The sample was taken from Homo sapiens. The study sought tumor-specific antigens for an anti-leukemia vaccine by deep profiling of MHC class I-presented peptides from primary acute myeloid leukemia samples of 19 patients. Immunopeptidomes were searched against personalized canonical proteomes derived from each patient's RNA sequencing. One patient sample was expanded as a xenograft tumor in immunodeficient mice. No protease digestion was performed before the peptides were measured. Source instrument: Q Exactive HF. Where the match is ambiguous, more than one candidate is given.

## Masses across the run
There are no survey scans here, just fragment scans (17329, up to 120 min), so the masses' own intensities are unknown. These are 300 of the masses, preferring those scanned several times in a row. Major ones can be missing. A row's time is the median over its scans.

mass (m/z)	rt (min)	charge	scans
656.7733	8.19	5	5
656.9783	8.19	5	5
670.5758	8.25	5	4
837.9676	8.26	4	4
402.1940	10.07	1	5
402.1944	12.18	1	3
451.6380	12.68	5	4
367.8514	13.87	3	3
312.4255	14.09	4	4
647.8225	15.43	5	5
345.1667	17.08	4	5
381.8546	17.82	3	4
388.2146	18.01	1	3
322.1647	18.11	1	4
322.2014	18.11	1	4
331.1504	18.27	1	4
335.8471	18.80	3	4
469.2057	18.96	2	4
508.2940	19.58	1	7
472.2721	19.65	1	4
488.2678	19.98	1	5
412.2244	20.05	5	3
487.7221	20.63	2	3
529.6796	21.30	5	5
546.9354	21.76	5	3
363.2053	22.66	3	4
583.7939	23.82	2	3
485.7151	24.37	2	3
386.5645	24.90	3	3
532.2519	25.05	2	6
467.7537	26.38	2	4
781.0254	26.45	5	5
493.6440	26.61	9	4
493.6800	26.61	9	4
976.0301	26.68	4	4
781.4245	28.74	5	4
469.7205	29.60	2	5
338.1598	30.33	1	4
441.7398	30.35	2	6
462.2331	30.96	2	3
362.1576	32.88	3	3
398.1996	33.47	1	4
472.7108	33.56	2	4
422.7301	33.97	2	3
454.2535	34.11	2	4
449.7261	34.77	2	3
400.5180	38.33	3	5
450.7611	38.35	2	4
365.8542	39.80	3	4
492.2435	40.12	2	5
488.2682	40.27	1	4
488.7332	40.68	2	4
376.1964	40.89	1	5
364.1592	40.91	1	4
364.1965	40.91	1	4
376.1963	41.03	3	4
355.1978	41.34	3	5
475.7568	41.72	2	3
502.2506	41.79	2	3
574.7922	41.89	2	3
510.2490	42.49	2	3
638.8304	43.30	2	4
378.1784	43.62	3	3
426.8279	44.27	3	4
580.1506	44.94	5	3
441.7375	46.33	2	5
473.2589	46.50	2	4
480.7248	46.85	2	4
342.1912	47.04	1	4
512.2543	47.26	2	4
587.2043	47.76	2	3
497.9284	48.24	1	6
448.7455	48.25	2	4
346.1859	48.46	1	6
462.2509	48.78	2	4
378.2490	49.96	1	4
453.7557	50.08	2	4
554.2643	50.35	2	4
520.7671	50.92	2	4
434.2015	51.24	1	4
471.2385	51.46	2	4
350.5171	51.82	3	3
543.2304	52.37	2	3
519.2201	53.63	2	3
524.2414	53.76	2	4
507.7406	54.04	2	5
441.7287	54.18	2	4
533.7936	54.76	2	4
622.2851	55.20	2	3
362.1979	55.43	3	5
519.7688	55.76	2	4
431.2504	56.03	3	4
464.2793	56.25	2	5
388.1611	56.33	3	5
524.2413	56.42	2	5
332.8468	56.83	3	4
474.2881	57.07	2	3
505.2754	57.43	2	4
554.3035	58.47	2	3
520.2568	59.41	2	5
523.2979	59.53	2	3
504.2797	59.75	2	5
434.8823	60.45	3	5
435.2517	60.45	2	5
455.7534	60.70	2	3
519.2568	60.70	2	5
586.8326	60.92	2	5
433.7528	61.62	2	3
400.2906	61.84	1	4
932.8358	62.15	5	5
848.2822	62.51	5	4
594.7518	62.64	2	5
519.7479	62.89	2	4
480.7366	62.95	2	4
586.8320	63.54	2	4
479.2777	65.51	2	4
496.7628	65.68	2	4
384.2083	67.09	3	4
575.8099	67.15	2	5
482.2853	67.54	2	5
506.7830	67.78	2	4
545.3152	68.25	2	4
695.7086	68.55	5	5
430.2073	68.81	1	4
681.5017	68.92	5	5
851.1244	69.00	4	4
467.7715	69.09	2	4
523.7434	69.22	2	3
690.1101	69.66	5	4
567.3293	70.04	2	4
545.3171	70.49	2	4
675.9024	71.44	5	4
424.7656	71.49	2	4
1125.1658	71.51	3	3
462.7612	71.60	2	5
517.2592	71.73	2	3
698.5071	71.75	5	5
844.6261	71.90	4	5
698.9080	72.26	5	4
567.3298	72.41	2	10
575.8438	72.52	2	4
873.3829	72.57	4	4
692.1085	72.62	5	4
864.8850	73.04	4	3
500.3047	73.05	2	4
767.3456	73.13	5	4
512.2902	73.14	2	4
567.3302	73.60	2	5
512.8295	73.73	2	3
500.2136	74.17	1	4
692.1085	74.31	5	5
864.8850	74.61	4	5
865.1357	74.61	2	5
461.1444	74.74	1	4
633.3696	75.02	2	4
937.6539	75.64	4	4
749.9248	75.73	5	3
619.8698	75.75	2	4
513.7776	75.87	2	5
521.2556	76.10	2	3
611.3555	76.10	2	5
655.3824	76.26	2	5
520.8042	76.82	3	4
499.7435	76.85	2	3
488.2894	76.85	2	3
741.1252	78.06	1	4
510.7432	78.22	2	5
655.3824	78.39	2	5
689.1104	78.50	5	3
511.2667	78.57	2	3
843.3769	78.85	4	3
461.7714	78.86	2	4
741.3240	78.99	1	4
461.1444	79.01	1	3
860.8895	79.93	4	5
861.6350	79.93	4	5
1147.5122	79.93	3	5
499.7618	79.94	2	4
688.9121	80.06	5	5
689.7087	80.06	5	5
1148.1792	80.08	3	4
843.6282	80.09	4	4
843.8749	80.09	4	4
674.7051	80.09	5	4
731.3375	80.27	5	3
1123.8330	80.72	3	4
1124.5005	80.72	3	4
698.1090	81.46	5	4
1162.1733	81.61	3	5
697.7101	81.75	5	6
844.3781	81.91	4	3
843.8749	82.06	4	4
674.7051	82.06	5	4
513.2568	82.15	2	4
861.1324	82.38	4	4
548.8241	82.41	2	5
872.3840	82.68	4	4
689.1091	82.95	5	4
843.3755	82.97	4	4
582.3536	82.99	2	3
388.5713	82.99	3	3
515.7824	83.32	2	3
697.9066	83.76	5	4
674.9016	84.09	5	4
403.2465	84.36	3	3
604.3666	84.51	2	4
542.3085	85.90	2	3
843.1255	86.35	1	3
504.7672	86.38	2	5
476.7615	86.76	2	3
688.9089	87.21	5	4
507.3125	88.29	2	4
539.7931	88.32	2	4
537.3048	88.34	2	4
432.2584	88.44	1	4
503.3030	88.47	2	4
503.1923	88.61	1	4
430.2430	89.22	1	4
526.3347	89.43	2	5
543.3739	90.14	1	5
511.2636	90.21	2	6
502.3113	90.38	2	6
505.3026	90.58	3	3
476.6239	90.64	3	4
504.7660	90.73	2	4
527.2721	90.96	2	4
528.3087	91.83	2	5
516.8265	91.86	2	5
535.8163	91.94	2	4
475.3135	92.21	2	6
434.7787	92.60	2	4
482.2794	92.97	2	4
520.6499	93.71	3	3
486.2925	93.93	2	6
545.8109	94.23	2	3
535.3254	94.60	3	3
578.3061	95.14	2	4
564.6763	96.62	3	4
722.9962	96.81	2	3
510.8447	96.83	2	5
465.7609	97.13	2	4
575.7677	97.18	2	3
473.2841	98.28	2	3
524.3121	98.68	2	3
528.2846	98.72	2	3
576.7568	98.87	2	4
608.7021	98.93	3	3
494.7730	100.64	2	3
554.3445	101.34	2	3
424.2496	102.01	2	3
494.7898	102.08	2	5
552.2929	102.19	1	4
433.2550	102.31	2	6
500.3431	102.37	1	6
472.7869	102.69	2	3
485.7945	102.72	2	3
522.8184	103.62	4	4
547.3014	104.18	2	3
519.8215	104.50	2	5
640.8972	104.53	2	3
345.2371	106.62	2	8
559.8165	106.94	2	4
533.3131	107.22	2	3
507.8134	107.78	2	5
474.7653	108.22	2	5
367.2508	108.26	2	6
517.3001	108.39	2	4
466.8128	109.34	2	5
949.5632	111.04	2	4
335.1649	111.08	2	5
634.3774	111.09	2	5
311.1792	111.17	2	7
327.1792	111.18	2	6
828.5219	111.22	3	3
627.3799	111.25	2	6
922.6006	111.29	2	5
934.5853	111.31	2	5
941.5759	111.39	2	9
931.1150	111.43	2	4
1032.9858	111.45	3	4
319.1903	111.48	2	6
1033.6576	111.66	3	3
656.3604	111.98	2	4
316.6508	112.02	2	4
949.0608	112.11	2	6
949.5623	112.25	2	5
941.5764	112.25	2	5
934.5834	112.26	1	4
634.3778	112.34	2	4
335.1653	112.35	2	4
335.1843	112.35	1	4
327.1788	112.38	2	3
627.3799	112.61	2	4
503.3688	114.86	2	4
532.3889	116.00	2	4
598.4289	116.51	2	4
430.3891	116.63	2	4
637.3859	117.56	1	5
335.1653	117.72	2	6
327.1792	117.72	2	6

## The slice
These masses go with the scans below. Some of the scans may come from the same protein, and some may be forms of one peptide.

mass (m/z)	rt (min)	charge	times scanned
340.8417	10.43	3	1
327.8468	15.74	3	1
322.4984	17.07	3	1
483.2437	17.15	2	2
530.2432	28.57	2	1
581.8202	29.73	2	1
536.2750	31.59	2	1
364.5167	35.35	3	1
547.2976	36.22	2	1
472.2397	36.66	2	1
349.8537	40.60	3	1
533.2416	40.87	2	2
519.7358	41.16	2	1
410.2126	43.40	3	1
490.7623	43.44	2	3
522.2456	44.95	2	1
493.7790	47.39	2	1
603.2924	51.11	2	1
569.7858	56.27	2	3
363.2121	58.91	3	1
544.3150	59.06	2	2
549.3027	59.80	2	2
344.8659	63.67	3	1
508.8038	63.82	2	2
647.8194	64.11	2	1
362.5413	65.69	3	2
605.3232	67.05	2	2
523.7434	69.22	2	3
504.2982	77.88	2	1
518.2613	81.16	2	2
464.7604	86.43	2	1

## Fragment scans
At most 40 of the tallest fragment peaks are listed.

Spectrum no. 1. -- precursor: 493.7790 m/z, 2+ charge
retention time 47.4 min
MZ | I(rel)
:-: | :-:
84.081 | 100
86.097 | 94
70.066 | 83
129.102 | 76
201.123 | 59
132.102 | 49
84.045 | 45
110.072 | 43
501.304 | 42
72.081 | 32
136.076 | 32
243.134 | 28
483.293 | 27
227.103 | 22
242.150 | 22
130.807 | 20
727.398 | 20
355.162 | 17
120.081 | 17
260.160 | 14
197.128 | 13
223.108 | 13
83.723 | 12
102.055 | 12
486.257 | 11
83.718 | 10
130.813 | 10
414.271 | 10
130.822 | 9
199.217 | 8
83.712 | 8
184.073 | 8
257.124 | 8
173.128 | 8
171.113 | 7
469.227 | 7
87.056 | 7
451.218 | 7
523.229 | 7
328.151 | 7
Leading candidate: KTLASPEQL, probability 99%
Protein: TSC22 domain family protein 1 (TSC22D1, Q15714) (or a close relative)
Explained peaks: P immonium at 70.07 | E-H2O immonium at 84.05 | K-NH3 immonium at 84.08 | L/I immonium at 86.10 | E immonium at 102.06 | y1 at 132.10 | b5-H2O++ at 242.15 | y2-NH3 at 243.13 | y2 at 260.16 | internal PEQ at 355.16 | b4 at 414.27 | y4-NH3 at 469.23 | b5-H2O at 483.29 | y4 at 486.26 | b5 at 501.30 | b7 at 727.40

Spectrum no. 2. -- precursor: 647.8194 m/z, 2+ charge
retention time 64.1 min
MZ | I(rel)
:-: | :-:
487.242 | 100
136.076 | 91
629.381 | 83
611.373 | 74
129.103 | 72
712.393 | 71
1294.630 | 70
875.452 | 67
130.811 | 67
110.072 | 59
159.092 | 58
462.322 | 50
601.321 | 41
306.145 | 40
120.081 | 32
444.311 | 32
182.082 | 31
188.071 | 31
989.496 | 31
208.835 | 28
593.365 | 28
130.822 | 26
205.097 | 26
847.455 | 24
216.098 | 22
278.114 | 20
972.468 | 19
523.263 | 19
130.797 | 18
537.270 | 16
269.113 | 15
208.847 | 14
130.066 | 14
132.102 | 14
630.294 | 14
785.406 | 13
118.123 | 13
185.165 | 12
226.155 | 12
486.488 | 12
Leading candidate: RGWSPKYNTW, probability 99%
Protein: E3 SUMO-protein ligase CBX4 (CBX4, O00257)
Explained peaks: Y immonium at 136.08 | W immonium at 159.09 | y1 at 205.10 | y2 at 306.15 | b4 at 487.24 | b6 at 712.39 | a7 at 847.46 | b7 at 875.45 | b8-NH3 at 972.47 | b8 at 989.50 | precursor at 1294.63

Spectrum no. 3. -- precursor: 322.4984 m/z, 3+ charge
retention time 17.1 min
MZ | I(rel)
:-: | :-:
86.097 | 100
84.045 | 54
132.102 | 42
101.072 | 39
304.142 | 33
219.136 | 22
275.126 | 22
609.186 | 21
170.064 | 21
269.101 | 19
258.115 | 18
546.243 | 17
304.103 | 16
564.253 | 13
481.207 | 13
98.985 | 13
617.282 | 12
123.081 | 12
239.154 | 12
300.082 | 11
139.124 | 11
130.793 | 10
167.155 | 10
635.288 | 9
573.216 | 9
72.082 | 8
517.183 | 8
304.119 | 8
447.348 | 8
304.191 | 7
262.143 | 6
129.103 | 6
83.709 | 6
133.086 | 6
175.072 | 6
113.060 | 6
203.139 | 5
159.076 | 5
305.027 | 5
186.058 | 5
Leading candidate: HHTTSAQAL, probability 99%
Protein: Inactive histone-lysine N-methyltransferase 2E (KMT2E, Q8IZD2)
Explained peaks: Q-NH3 immonium at 84.05 | L/I immonium at 86.10 | Q immonium at 101.07 | y1 at 132.10 | y2 at 203.14 | b2 at 275.13 | b5-H2O at 546.24 | b5 at 564.25 | b6-H2O at 617.28 | b6 at 635.29

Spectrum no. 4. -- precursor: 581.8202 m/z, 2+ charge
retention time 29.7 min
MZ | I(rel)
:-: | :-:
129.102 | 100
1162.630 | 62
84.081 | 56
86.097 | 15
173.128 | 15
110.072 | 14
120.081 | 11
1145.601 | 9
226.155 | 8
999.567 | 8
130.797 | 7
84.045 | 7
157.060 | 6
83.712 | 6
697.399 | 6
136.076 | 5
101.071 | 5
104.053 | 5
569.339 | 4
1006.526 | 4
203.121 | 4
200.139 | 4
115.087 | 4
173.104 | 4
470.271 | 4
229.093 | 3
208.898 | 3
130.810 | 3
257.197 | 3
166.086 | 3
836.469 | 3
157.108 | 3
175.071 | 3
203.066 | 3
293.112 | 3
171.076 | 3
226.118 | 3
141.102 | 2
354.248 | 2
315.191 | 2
Leading candidate: RLAEVQRQY, probability 90%
Protein: Trinucleotide repeat-containing gene 18 protein (TNRC18, O15417)
Explained peaks: E-H2O immonium at 84.05 | L/I immonium at 86.10 | Q immonium at 101.07 | Y immonium at 136.08 | y2-NH3 at 293.11 | b4 at 470.27 | b5 at 569.34 | b6 at 697.40 | b7-NH3 at 836.47 | y8 at 1006.53 | precursor at 1162.63

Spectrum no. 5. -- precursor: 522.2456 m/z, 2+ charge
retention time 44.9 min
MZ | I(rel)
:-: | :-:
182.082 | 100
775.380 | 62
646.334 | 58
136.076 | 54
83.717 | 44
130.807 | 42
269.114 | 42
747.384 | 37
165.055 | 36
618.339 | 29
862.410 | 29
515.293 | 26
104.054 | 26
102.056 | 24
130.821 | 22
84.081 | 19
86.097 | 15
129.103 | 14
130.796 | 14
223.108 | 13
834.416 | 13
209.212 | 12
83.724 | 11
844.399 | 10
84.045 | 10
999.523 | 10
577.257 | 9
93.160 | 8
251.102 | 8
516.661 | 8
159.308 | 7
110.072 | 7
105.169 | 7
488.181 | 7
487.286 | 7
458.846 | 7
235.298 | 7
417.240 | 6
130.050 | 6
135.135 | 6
Leading candidate: RTLSGMESY, probability 98%
Protein: T-complex protein 1 subunit delta (CCT4, P50991)
Explained peaks: E-H2O immonium at 84.05 | L/I immonium at 86.10 | E immonium at 102.06 | M immonium at 104.05 | Y immonium at 136.08 | y1 at 182.08 | y2-H2O at 251.10 | y2 at 269.11 | b5 at 515.29 | a6 at 618.34 | b6 at 646.33 | a7 at 747.38 | b7 at 775.38 | a8 at 834.42 | b8-H2O at 844.40 | b8 at 862.41

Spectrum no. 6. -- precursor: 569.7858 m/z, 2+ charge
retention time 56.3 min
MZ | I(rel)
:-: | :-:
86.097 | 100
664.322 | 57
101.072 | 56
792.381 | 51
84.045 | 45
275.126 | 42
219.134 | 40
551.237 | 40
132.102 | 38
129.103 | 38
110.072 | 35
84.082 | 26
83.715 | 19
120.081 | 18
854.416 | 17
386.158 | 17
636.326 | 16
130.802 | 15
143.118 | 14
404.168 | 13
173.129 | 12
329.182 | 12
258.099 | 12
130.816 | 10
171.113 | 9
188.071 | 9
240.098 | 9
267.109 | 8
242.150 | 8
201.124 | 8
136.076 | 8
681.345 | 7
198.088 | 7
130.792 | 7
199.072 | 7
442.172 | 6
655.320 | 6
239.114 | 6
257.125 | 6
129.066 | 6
Leading candidate: HHEFLQQSL, probability 99%
Protein: Mediator of RNA polymerase II transcription subunit 23 (MED23, Q9ULK4)
Explained peaks: E-H2O immonium at 84.05 | L/I immonium at 86.10 | Q immonium at 101.07 | H immonium at 110.07 | F immonium at 120.08 | y1 at 132.10 | y2-H2O at 201.12 | y2 at 219.13 | internal HE-CO at 239.11 | internal LQ at 242.15 | internal QQ at 257.13 | internal HE at 267.11 | b2 at 275.13 | y3-H2O at 329.18 | b3-H2O at 386.16 | b3 at 404.17 | b4 at 551.24 | a5 at 636.33 | b5 at 664.32 | b6 at 792.38

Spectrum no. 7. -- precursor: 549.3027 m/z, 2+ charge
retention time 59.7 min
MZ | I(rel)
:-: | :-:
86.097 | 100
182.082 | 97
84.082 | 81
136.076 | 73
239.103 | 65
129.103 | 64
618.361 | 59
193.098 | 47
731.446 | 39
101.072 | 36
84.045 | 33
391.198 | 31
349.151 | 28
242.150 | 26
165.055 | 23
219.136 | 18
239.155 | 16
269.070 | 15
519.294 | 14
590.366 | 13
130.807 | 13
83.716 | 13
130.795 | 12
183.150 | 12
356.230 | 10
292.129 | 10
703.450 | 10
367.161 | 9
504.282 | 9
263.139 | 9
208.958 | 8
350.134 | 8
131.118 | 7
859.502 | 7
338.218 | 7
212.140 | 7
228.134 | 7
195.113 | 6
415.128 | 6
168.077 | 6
Leading candidate: KVQYVIQGY, probability 99%
Protein: BRISC and BRCA1-A complex member 2 (BABAM2, Q9NXR7)
Explained peaks: Q-NH3 immonium at 84.05 | K-NH3 immonium at 84.08 | L/I immonium at 86.10 | Q immonium at 101.07 | Y immonium at 136.08 | y1 at 182.08 | internal VQ at 228.13 | y2 at 239.10 | internal IQ at 242.15 | internal YV at 263.14 | internal QY at 292.13 | b3-H2O at 338.22 | y3-H2O at 349.15 | y3-NH3 at 350.13 | b3 at 356.23 | y3 at 367.16 | internal VQY at 391.20 | internal QYVI at 504.28 | b4 at 519.29 | a5 at 590.37 | b5 at 618.36 | a6 at 703.45 | b6 at 731.45 | b7 at 859.50

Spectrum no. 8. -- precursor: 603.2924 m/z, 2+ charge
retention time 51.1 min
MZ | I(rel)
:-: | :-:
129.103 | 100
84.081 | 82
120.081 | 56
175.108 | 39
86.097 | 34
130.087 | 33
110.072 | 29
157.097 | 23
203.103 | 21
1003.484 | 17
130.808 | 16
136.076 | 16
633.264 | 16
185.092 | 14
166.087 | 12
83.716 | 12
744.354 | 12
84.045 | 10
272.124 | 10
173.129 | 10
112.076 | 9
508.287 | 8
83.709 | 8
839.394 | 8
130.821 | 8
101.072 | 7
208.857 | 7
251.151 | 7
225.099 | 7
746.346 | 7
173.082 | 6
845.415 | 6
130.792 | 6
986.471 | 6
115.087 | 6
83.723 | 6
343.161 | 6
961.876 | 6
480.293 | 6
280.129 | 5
Leading candidate: TTSAVIHSENF, probability 99%
Protein: Heterogeneous nuclear ribonucleoprotein Q (SYNCRIP, O60506)
Explained peaks: E-H2O immonium at 84.05 | L/I immonium at 86.10 | H immonium at 110.07 | F immonium at 120.08 | y1 at 166.09 | a2 at 175.11 | b2-H2O at 185.09 | b2 at 203.10 | internal HS at 225.10 | internal IH at 251.15 | b3-H2O at 272.12 | y2 at 280.13 | b4-H2O at 343.16 | y5 at 633.26 | y6 at 746.35 | y7 at 845.42 | y9 at 1003.48

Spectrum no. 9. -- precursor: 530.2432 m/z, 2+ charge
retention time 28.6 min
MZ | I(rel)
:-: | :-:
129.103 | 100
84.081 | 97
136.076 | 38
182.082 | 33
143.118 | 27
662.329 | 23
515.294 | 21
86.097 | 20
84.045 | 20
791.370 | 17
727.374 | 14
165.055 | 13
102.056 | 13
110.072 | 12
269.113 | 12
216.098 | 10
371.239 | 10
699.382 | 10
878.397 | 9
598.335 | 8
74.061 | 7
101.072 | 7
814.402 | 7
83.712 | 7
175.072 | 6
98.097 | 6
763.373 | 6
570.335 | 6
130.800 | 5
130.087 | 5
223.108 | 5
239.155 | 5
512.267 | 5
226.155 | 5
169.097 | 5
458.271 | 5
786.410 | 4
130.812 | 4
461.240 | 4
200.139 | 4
Relative to scan 5, the neutral mass is about 16.00 Da heavier. Recurring here: that scan's b5, y1 and y2. Moved by the same mass: that scan's b6 to 662.33, b7 to 791.37, b8 to 878.40.
Leading candidate: RTLSGM[+15.9949]ESY, probability 99%
Protein: T-complex protein 1 subunit delta (CCT4, P50991)
Explained peaks: T immonium at 74.06 | E-H2O immonium at 84.05 | L/I immonium at 86.10 | E immonium at 102.06 | Y immonium at 136.08 | y1 at 182.08 | y2 at 269.11 | b3 at 371.24 | b4 at 458.27 | b5 at 515.29 | b6 at 662.33 | b7-CH4SO at 727.37 | a7 at 763.37 | b7 at 791.37 | b8-CH4SO at 814.40 | b8 at 878.40

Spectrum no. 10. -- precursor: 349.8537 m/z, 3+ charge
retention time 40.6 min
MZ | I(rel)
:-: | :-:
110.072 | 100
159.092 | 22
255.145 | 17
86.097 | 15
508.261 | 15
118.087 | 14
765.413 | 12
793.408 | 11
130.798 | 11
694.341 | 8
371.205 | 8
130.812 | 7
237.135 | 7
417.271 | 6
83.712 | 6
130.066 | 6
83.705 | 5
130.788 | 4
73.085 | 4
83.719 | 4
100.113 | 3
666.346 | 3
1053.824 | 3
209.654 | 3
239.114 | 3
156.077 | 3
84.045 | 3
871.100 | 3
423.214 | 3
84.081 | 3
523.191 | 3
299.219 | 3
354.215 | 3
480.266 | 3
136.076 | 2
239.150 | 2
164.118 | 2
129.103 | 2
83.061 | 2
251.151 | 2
Leading candidate: VRDHWVHV, probability 99%
Protein: NADH dehydrogenase [ubiquinone] 1 beta subcomplex subunit 1 (NDUFB1, O75438)
Explained peaks: H immonium at 110.07 | y1 at 118.09 | W immonium at 159.09 | y2-H2O at 237.14 | b2-NH3 at 239.15 | y2 at 255.15 | y3 at 354.22 | b3 at 371.21 | internal HWV at 423.21 | a4 at 480.27 | b4 at 508.26 | a5 at 666.35 | b5 at 694.34 | a6 at 765.41 | b6 at 793.41

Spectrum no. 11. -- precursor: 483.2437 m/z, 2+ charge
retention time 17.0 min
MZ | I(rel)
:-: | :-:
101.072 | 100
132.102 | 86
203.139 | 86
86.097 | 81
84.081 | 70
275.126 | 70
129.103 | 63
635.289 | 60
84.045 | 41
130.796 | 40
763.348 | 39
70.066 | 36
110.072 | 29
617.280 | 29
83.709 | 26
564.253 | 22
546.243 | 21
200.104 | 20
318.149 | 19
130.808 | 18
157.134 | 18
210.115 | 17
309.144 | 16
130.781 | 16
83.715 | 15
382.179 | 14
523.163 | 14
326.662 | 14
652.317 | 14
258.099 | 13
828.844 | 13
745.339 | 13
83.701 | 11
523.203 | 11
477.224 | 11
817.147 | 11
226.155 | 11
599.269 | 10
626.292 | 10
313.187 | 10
The same neutral mass as scan 3, in a different charge state and at about the same time. The peaks in common include that scan's b2, b5, b6, y1 and y2.
Leading candidate: HHTTSAQAL, probability 99%
Protein: Inactive histone-lysine N-methyltransferase 2E (KMT2E, Q8IZD2)
Explained peaks: Q-NH3 immonium at 84.05 | L/I immonium at 86.10 | Q immonium at 101.07 | H immonium at 110.07 | y1 at 132.10 | internal AQ at 200.10 | y2 at 203.14 | b2 at 275.13 | b6-H2O++ at 309.14 | y3-H2O at 313.19 | b6++ at 318.15 | b7++ at 382.18 | b4 at 477.22 | b5-H2O at 546.24 | b5 at 564.25 | b6-H2O at 617.28 | b6 at 635.29 | b7-H2O at 745.34 | b7 at 763.35

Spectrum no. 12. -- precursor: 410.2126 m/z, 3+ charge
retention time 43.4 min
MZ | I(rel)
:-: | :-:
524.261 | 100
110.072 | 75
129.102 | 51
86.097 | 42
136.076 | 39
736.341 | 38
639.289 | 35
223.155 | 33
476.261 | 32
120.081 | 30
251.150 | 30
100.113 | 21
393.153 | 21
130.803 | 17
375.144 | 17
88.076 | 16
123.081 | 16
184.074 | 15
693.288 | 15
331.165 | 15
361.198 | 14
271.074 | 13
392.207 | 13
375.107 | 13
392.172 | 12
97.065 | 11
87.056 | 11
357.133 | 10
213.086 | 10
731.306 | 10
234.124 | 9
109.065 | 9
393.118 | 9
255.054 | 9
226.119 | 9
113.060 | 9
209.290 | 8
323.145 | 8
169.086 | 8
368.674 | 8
Leading candidate: HIKNPDWRY, probability 99%
Protein: Importin subunit beta-1 (KPNB1, Q14974)
Explained peaks: L/I immonium at 86.10 | N immonium at 87.06 | H immonium at 110.07 | Y immonium at 136.08 | internal PD at 213.09 | a2 at 223.16 | b2 at 251.15 | y5++ at 368.67 | b4-NH3 at 476.26 | y3 at 524.26 | y4 at 639.29 | y5 at 736.34

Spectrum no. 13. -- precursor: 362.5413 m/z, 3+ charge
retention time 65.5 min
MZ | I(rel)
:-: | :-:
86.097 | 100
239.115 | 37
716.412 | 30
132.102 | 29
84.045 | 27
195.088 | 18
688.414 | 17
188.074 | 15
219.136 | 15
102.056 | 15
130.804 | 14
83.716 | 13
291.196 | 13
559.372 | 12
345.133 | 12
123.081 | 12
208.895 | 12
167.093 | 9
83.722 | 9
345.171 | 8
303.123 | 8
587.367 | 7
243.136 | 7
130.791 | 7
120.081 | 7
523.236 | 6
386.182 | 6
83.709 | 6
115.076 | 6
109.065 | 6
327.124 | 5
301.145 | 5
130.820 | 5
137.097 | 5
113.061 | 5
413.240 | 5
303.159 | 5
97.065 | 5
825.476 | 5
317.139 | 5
Leading candidate: THFIRAVEL, probability 99%
Protein: Perforin-1 (PRF1, P14222)
Explained peaks: E-H2O immonium at 84.05 | L/I immonium at 86.10 | E immonium at 102.06 | F immonium at 120.08 | y1 at 132.10 | b2 at 239.12 | y2-H2O at 243.14 | b3 at 386.18 | b7++ at 413.24 | b7 at 825.48

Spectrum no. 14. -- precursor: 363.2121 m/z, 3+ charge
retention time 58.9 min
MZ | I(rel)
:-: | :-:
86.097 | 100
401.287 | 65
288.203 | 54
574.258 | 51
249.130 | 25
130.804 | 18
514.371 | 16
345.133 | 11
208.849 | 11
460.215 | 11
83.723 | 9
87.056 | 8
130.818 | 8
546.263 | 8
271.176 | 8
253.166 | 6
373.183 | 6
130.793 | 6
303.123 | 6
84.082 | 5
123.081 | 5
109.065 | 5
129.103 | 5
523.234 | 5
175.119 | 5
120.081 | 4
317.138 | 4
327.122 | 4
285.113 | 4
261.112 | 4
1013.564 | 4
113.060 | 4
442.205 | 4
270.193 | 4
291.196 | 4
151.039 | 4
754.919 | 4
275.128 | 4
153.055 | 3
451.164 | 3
Leading candidate: TRDSNIIRL, probability 99%
Protein: GATOR2 complex protein MIOS (MIOS, Q9NXC5)
Explained peaks: L/I immonium at 86.10 | N immonium at 87.06 | y2-H2O at 270.19 | y2-NH3 at 271.18 | y2 at 288.20 | b3 at 373.18 | y3 at 401.29 | b4-H2O at 442.21 | b4 at 460.22 | y4 at 514.37 | a5 at 546.26 | b5 at 574.26

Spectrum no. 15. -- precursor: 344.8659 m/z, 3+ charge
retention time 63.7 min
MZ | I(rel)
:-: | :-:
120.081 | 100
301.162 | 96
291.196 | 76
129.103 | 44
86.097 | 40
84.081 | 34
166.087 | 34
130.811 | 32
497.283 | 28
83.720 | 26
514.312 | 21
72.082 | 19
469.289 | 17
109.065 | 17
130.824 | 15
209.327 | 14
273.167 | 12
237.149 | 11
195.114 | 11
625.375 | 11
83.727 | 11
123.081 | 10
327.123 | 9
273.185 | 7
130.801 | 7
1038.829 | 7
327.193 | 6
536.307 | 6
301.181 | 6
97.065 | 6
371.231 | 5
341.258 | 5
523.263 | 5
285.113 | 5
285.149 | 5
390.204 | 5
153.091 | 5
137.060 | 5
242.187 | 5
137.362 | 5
Leading candidate: RSGPVKLEF, probability 98%
Protein: Transforming acidic coiled-coil-containing protein 3 (TACC3, Q9Y6A5)
Explained peaks: V immonium at 72.08 | K-NH3 immonium at 84.08 | L/I immonium at 86.10 | F immonium at 120.08 | y1 at 166.09 | internal KL at 242.19 | a3 at 273.17 | b3 at 301.16 | internal KLE at 371.23 | y3-H2O at 390.20 | a5 at 469.29 | b5 at 497.28 | y4 at 536.31 | b6 at 625.38

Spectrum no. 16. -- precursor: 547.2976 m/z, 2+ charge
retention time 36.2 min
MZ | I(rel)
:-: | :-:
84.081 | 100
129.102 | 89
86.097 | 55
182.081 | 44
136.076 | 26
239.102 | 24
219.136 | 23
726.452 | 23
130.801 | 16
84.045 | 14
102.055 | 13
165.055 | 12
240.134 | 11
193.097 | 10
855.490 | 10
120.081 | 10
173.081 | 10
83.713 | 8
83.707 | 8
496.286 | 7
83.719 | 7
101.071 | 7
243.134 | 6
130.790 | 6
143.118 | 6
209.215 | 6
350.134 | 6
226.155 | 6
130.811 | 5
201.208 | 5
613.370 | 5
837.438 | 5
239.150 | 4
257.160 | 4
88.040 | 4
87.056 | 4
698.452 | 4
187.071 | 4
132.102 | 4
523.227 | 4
Leading candidate: KQKEVIEGY, probability 99%
Protein: Transforming acidic coiled-coil-containing protein 3 (TACC3, Q9Y6A5)
Explained peaks: E-H2O immonium at 84.05 | K-NH3 immonium at 84.08 | L/I immonium at 86.10 | Q immonium at 101.07 | E immonium at 102.06 | Y immonium at 136.08 | y1 at 182.08 | y2 at 239.10 | b2-H2O at 239.15 | b2-NH3 at 240.13 | b2 at 257.16 | y3-H2O at 350.13 | b4-H2O at 496.29 | b5 at 613.37 | a6 at 698.45 | b6 at 726.45 | y7 at 837.44 | b7 at 855.49

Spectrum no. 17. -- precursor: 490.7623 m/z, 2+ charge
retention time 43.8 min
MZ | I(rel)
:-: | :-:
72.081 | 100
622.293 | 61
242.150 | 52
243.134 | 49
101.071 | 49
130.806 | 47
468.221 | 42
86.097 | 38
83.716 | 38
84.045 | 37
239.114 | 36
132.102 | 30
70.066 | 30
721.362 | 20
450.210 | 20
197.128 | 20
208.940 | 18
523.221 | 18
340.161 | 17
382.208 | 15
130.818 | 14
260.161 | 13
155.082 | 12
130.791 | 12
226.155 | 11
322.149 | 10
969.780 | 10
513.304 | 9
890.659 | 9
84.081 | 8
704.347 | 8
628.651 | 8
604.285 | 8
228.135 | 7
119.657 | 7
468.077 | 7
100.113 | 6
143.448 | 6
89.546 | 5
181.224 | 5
Leading candidate: THTQPGVQL, probability 99%
Protein: Septin-6 (SEPTIN6, Q14141)
Explained peaks: P immonium at 70.07 | V immonium at 72.08 | Q-NH3 immonium at 84.05 | L/I immonium at 86.10 | Q immonium at 101.07 | y1 at 132.10 | internal PG at 155.08 | internal VQ at 228.14 | b2 at 239.11 | y2-H2O at 242.15 | y2-NH3 at 243.13 | y2 at 260.16 | b3-H2O at 322.15 | b3 at 340.16 | internal QPGV at 382.21 | b4-H2O at 450.21 | b4 at 468.22 | y5 at 513.30 | b6-H2O at 604.29 | b6 at 622.29 | b7 at 721.36

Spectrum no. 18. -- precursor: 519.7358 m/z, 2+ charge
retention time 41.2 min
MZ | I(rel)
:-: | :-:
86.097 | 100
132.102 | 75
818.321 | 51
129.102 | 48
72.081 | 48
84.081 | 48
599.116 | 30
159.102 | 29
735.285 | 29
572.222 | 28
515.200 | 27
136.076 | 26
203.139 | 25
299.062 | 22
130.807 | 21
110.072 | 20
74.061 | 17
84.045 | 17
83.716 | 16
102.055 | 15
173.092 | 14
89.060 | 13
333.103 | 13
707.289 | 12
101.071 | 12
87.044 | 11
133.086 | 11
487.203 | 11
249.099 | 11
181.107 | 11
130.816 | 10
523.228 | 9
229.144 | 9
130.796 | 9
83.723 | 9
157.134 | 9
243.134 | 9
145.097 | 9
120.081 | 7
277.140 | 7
Leading candidate: [-17.0265]-QHEHGYTAL, probability 99%
Protein: Ankyrin repeat and MYND domain-containing protein 2 (ANKMY2, Q8IV38)
Explained peaks: T immonium at 74.06 | a1 at 84.05 | L/I immonium at 86.10 | Q immonium at 101.07 | E immonium at 102.06 | H immonium at 110.07 | y1 at 132.10 | Y immonium at 136.08 | internal TA-CO at 145.10 | internal TA at 173.09 | y2 at 203.14 | b2 at 249.10 | a4 at 487.20 | b4 at 515.20 | b5 at 572.22 | a6 at 707.29 | b6 at 735.29 | b7-H2O at 818.32

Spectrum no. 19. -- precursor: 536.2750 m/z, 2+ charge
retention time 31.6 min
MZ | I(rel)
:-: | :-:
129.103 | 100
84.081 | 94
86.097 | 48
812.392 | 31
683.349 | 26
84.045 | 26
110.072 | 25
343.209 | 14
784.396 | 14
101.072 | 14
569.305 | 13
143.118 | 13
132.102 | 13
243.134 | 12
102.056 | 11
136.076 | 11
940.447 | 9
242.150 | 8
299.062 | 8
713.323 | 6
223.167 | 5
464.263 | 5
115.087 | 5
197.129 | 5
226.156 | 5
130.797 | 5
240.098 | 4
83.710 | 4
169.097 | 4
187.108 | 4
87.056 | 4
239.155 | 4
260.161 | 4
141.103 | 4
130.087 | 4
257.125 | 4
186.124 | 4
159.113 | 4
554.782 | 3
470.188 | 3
Leading candidate: VSRPENEQL, probability 99%
Protein: Protein LSM14 homolog A (LSM14A, Q8ND56)
Explained peaks: E-H2O immonium at 84.05 | L/I immonium at 86.10 | N immonium at 87.06 | Q immonium at 101.07 | E immonium at 102.06 | y1 at 132.10 | a2 at 159.11 | b2-H2O at 169.10 | b2 at 187.11 | y2-H2O at 242.15 | y2-NH3 at 243.13 | y2 at 260.16 | b3 at 343.21 | internal PENE at 470.19 | b5 at 569.31 | b6 at 683.35 | a7 at 784.40 | b7 at 812.39 | b8 at 940.45

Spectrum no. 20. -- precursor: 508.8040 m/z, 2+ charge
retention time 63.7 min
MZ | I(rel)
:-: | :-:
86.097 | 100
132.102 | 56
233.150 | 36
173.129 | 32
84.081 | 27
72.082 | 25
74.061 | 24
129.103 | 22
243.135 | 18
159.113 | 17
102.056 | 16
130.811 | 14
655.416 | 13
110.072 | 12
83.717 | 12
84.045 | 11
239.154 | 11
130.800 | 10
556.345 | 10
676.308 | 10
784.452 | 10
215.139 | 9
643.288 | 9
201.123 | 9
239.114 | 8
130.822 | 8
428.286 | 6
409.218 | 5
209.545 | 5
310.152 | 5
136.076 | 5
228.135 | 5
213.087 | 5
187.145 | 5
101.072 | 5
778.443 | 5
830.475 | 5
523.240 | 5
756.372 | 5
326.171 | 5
Leading candidate: KSIVQVETL, probability 99%
Protein: Transmembrane and coiled-coil domain-containing protein 3 (TMCO3, Q6UWJ1)
Explained peaks: V immonium at 72.08 | T immonium at 74.06 | E-H2O immonium at 84.05 | K-NH3 immonium at 84.08 | L/I immonium at 86.10 | Q immonium at 101.07 | E immonium at 102.06 | y1 at 132.10 | internal SI-CO at 173.13 | internal SI at 201.12 | y2-H2O at 215.14 | internal VQ at 228.14 | y2 at 233.15 | b4 at 428.29 | b5 at 556.35 | b6 at 655.42 | b7 at 784.45

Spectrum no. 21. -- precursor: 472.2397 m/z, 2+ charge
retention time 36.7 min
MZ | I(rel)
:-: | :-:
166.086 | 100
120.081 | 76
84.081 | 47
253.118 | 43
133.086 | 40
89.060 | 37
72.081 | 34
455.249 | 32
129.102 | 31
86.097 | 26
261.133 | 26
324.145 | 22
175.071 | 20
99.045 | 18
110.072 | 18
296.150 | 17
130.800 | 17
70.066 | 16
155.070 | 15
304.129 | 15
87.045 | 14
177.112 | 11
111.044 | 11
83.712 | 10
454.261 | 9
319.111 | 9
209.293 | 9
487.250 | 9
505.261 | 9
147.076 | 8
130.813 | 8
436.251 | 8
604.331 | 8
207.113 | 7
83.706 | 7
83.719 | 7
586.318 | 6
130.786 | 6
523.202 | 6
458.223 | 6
Leading candidate: KSSTTVSSF, probability 99%
Protein: Cullin-4B (CUL4B, Q13620)
Explained peaks: V immonium at 72.08 | K-NH3 immonium at 84.08 | F immonium at 120.08 | y1 at 166.09 | y2 at 253.12 | b5-H2O at 487.25 | b5 at 505.26 | b6-H2O at 586.32 | b6 at 604.33

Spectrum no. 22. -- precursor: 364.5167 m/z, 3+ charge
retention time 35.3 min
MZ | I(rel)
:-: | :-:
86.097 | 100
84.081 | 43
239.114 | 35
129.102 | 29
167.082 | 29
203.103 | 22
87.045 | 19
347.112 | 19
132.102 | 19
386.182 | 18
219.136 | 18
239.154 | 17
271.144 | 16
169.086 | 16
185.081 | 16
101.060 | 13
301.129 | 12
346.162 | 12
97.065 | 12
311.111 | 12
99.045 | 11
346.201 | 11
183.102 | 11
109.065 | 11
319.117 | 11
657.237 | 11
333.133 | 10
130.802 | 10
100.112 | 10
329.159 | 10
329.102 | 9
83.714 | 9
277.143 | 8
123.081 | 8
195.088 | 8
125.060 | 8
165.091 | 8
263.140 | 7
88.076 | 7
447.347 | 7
Leading candidate: THFESKTEL, probability 90%
Protein: AT-rich interactive domain-containing protein 1A (ARID1A, O14497)
Explained peaks: K-NH3 immonium at 84.08 | L/I immonium at 86.10 | y1 at 132.10 | b2 at 239.11 | b3 at 386.18

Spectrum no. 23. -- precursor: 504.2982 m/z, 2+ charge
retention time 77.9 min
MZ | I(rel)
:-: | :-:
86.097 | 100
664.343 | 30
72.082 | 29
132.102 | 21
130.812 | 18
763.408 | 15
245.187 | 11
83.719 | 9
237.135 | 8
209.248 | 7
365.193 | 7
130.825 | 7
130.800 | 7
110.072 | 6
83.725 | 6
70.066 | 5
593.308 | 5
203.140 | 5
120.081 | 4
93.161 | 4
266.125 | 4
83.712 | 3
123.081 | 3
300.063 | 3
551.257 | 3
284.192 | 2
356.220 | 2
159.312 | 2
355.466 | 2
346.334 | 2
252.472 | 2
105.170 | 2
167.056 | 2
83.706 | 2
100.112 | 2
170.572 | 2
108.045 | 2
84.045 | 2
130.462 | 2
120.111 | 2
Leading candidate: VHQIDAVLL, probability 99%
Protein: Cleavage and polyadenylation specificity factor subunit 2 (CPSF2, Q9P2I0)
Explained peaks: V immonium at 72.08 | Q-NH3 immonium at 84.05 | L/I immonium at 86.10 | H immonium at 110.07 | y1 at 132.10 | b2 at 237.14 | y2 at 245.19 | internal HQ at 266.13 | b3 at 365.19 | b5 at 593.31 | b6 at 664.34 | b7 at 763.41

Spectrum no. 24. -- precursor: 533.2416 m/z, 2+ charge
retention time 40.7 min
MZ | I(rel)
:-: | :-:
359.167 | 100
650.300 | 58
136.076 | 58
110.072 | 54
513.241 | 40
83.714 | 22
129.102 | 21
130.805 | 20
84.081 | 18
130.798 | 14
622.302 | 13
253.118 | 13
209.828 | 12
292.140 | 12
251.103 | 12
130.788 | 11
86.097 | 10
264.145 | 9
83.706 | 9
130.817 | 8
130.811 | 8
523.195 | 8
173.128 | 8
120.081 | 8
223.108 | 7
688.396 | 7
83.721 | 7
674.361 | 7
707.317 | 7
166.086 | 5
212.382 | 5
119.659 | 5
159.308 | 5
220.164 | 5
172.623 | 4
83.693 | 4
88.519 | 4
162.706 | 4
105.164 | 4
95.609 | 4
Leading candidate: RSDPGHYSF, probability 99%
Protein: Proteasome subunit beta type-8 (PSMB8, P28062)
Explained peaks: H immonium at 110.07 | F immonium at 120.08 | Y immonium at 136.08 | y1 at 166.09 | internal YS-CO at 223.11 | internal YS at 251.10 | y2 at 253.12 | internal PGH at 292.14 | b3 at 359.17 | b5 at 513.24 | a6 at 622.30 | b6 at 650.30 | y6 at 707.32

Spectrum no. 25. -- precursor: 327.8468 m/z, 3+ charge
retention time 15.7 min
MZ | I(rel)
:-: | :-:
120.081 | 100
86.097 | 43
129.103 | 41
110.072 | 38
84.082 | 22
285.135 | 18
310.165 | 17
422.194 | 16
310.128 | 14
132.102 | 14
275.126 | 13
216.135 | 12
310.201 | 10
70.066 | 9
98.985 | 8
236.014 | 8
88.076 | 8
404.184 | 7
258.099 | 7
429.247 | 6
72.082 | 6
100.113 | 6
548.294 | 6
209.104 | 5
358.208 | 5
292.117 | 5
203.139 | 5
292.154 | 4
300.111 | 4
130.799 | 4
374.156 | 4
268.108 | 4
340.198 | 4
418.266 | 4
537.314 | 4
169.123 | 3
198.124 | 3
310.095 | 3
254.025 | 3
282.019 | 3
Leading candidate: FHHAASKAL, probability 99%
Protein: Ectopic P granules protein 5 homolog (EPG5, Q9HCE0)
Explained peaks: K-NH3 immonium at 84.08 | L/I immonium at 86.10 | H immonium at 110.07 | F immonium at 120.08 | y1 at 132.10 | internal SK-H2O at 198.12 | y2 at 203.14 | internal HA at 209.10 | internal SK at 216.14 | internal HH at 275.13 | b2 at 285.14 | y7-H2O++ at 340.20 | internal AASK at 358.21 | b3-H2O at 404.18 | y4 at 418.27 | b3 at 422.19

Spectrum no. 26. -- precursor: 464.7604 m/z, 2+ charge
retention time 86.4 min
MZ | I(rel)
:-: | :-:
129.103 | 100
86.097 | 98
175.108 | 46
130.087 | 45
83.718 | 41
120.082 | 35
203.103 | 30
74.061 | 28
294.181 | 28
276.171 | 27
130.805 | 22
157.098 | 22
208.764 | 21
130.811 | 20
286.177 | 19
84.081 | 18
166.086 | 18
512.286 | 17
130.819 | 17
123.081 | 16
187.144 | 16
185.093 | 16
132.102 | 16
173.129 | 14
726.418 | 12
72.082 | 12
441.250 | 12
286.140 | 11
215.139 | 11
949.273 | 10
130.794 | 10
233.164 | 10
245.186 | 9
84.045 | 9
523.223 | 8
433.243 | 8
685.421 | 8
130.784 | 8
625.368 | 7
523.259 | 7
Leading candidate: TTTLAFKF, probability 99%
Protein: Proteasome subunit beta type-8 (PSMB8, P28062) (or a close relative)
Explained peaks: a1 at 74.06 | K-NH3 immonium at 84.08 | L/I immonium at 86.10 | F immonium at 120.08 | y1 at 166.09 | a2 at 175.11 | b2-H2O at 185.09 | internal TL-CO at 187.14 | b2 at 203.10 | internal TL at 215.14 | y2-H2O at 276.17 | b3-H2O at 286.14 | internal TLA at 286.18 | y2 at 294.18 | internal TLAF at 433.24 | y3 at 441.25 | y4 at 512.29 | y5 at 625.37 | y6 at 726.42

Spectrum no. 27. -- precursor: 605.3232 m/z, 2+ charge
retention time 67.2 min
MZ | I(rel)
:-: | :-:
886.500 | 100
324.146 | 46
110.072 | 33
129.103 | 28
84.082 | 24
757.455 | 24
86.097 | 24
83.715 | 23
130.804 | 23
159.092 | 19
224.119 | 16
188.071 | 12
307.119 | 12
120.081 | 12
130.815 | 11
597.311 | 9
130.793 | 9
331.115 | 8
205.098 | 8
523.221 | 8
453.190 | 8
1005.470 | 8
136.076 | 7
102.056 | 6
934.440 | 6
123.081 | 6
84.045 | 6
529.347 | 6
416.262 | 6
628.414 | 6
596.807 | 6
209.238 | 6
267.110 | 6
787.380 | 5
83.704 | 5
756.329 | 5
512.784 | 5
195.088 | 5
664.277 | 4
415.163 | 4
Leading candidate: WHEEVLRQL, probability 99%
Protein: Transformation/transcription domain-associated protein (TRRAP, Q9Y4A5)
Explained peaks: E-H2O immonium at 84.05 | L/I immonium at 86.10 | E immonium at 102.06 | H immonium at 110.07 | W immonium at 159.09 | internal HE at 267.11 | b2 at 324.15 | y3 at 416.26 | b3 at 453.19 | y4 at 529.35 | precursor-NH3++ at 596.81 | y5 at 628.41 | y6 at 757.46 | y7 at 886.50

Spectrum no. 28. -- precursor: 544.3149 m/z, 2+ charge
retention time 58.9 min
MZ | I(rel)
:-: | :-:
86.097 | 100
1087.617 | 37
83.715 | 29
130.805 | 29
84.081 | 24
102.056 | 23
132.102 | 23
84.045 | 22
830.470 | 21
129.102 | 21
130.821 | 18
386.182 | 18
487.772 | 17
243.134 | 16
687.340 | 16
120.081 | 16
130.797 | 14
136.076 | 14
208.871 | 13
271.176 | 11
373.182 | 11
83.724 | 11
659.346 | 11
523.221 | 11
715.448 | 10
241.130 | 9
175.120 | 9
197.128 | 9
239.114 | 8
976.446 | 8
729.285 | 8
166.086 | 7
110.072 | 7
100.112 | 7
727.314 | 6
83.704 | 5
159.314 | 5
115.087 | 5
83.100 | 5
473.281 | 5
Leading candidate: TRDSNIIRL, probability 98%
Protein: GATOR2 complex protein MIOS (MIOS, Q9NXC5)
Explained peaks: L/I immonium at 86.10 | y1 at 132.10 | b2-NH3 at 241.13 | y2-NH3 at 271.18 | b3 at 373.18 | a6 at 659.35 | b6 at 687.34 | y6 at 715.45 | y7 at 830.47 | precursor at 1087.62

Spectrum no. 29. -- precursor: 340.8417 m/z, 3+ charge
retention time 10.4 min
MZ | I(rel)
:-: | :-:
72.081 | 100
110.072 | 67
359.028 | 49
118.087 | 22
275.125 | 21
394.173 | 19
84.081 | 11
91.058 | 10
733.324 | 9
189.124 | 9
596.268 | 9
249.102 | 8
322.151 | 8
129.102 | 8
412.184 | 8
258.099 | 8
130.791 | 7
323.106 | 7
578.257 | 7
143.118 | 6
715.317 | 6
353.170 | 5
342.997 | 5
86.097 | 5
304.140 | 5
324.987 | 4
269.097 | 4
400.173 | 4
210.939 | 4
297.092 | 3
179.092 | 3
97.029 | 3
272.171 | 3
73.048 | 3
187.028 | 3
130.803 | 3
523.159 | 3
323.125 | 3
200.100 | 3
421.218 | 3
Leading candidate: HHHPSHVAV, probability 99%
Protein: TSC22 domain family protein 1 (TSC22D1, Q15714)
Explained peaks: V immonium at 72.08 | H immonium at 110.07 | y1 at 118.09 | y2 at 189.12 | b2 at 275.13 | internal HPS-H2O at 304.14 | internal HPS at 322.15 | b3-H2O at 394.17 | b3 at 412.18 | internal PSHV at 421.22 | b5-H2O at 578.26 | b5 at 596.27 | b6-H2O at 715.32 | b6 at 733.32

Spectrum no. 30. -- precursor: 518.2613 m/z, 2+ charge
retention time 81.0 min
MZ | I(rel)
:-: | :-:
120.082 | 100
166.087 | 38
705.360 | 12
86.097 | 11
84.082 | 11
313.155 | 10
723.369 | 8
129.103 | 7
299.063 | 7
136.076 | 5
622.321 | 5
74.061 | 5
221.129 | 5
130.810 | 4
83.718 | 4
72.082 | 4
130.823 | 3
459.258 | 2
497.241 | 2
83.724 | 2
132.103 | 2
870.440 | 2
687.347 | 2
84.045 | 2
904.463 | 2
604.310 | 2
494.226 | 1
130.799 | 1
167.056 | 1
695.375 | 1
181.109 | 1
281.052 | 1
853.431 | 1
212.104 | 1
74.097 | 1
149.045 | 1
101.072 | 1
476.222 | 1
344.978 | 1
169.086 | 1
Leading candidate: KTGTAYTFF, probability 99%
Protein: Probable ATP-dependent RNA helicase DDX5 (DDX5, P17844)
Explained peaks: T immonium at 74.06 | K-NH3 immonium at 84.08 | F immonium at 120.08 | Y immonium at 136.08 | y1 at 166.09 | b5-H2O++ at 221.13 | y2 at 313.16 | b5 at 459.26 | b6-H2O at 604.31 | b6 at 622.32 | a7 at 695.38 | b7-H2O at 705.36 | b7 at 723.37 | b8 at 870.44

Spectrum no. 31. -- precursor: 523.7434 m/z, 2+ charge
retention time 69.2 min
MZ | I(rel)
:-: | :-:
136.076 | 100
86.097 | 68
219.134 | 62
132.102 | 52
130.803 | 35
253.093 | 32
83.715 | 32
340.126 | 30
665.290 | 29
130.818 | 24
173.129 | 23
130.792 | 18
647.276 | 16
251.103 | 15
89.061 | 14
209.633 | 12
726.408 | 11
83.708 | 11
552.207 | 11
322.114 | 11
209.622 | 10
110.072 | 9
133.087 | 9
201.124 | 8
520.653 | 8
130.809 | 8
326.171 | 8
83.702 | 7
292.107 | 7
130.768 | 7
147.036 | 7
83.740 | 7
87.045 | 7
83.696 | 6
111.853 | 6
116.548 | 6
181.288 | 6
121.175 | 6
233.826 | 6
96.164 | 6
Leading candidate: DHSPDLYSL, probability 99%
Protein: Renin receptor (ATP6AP2, O75787)
Explained peaks: L/I immonium at 86.10 | H immonium at 110.07 | y1 at 132.10 | Y immonium at 136.08 | y2-H2O at 201.12 | y2 at 219.13 | internal YS at 251.10 | b2 at 253.09 | b3-H2O at 322.11 | internal PDL at 326.17 | b3 at 340.13 | b5 at 552.21 | b6-H2O at 647.28 | b6 at 665.29

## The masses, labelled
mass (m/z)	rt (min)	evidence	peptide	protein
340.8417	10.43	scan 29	HHHPSHVAV	TSC22D1
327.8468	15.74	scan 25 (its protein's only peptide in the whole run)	FHHAASKAL	EPG5 (rests on one peptide)
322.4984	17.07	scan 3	HHTTSAQAL	KMT2E
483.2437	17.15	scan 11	HHTTSAQAL	KMT2E
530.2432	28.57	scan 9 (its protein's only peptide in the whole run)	RTLSGM[+15.9949]ESY	CCT4 (rests on one peptide)
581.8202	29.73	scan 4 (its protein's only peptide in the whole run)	RLAEVQRQY	TNRC18 (rests on one peptide)
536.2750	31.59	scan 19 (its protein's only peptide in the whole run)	VSRPENEQL	LSM14A (rests on one peptide)
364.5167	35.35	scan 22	THFESKTEL	ARID1A
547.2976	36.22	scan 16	KQKEVIEGY	TACC3
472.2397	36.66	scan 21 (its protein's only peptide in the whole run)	KSSTTVSSF	CUL4B (rests on one peptide)
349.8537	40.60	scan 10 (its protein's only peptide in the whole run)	VRDHWVHV	NDUFB1 (rests on one peptide)
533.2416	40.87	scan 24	RSDPGHYSF	PSMB8
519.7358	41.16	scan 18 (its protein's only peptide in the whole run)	[-17.0265]-QHEHGYTAL	ANKMY2 (rests on one peptide)
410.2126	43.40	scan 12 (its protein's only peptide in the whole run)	HIKNPDWRY	KPNB1 (rests on one peptide)
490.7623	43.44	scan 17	THTQPGVQL	SEPTIN6
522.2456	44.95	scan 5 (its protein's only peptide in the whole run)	RTLSGMESY	CCT4 (rests on one peptide)
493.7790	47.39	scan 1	KTLASPEQL	TSC22D1 (or a close relative)
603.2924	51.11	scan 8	TTSAVIHSENF	SYNCRIP
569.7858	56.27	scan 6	HHEFLQQSL	MED23
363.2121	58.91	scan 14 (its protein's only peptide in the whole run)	TRDSNIIRL	MIOS (rests on one peptide)
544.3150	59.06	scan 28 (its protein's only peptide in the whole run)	TRDSNIIRL	MIOS (rests on one peptide)
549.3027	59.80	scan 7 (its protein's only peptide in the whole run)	KVQYVIQGY	BABAM2 (rests on one peptide)
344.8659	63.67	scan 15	RSGPVKLEF	TACC3
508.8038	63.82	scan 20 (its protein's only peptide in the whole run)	KSIVQVETL	TMCO3 (rests on one peptide)
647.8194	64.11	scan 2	RGWSPKYNTW	CBX4
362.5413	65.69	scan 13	THFIRAVEL	PRF1
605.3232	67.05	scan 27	WHEEVLRQL	TRRAP
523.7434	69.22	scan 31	DHSPDLYSL	ATP6AP2
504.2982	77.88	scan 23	VHQIDAVLL	CPSF2
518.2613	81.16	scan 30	KTGTAYTFF	DDX5
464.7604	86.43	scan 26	TTTLAFKF	PSMB8 (or a close relative)

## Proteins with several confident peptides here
- Scans 1 and 29: 2 peptides of TSC22 domain family protein 1 (TSC22D1, Q15714). These scans cover residues 236-244 and 1028-1036 of its 1073 residues. 1 of the peptides could also come from a close relative.
- Scans 15 and 16: 2 peptides of Transforming acidic coiled-coil-containing protein 3 (TACC3, Q9Y6A5). These scans cover residues 332-340 and 731-739 of its 838 residues.
- Scans 24 and 26: 2 peptides of Proteasome subunit beta type-8 (PSMB8, P28062). These scans cover residues 27-35 and 73-80 of its 276 residues. 1 of the peptides could also come from a close relative.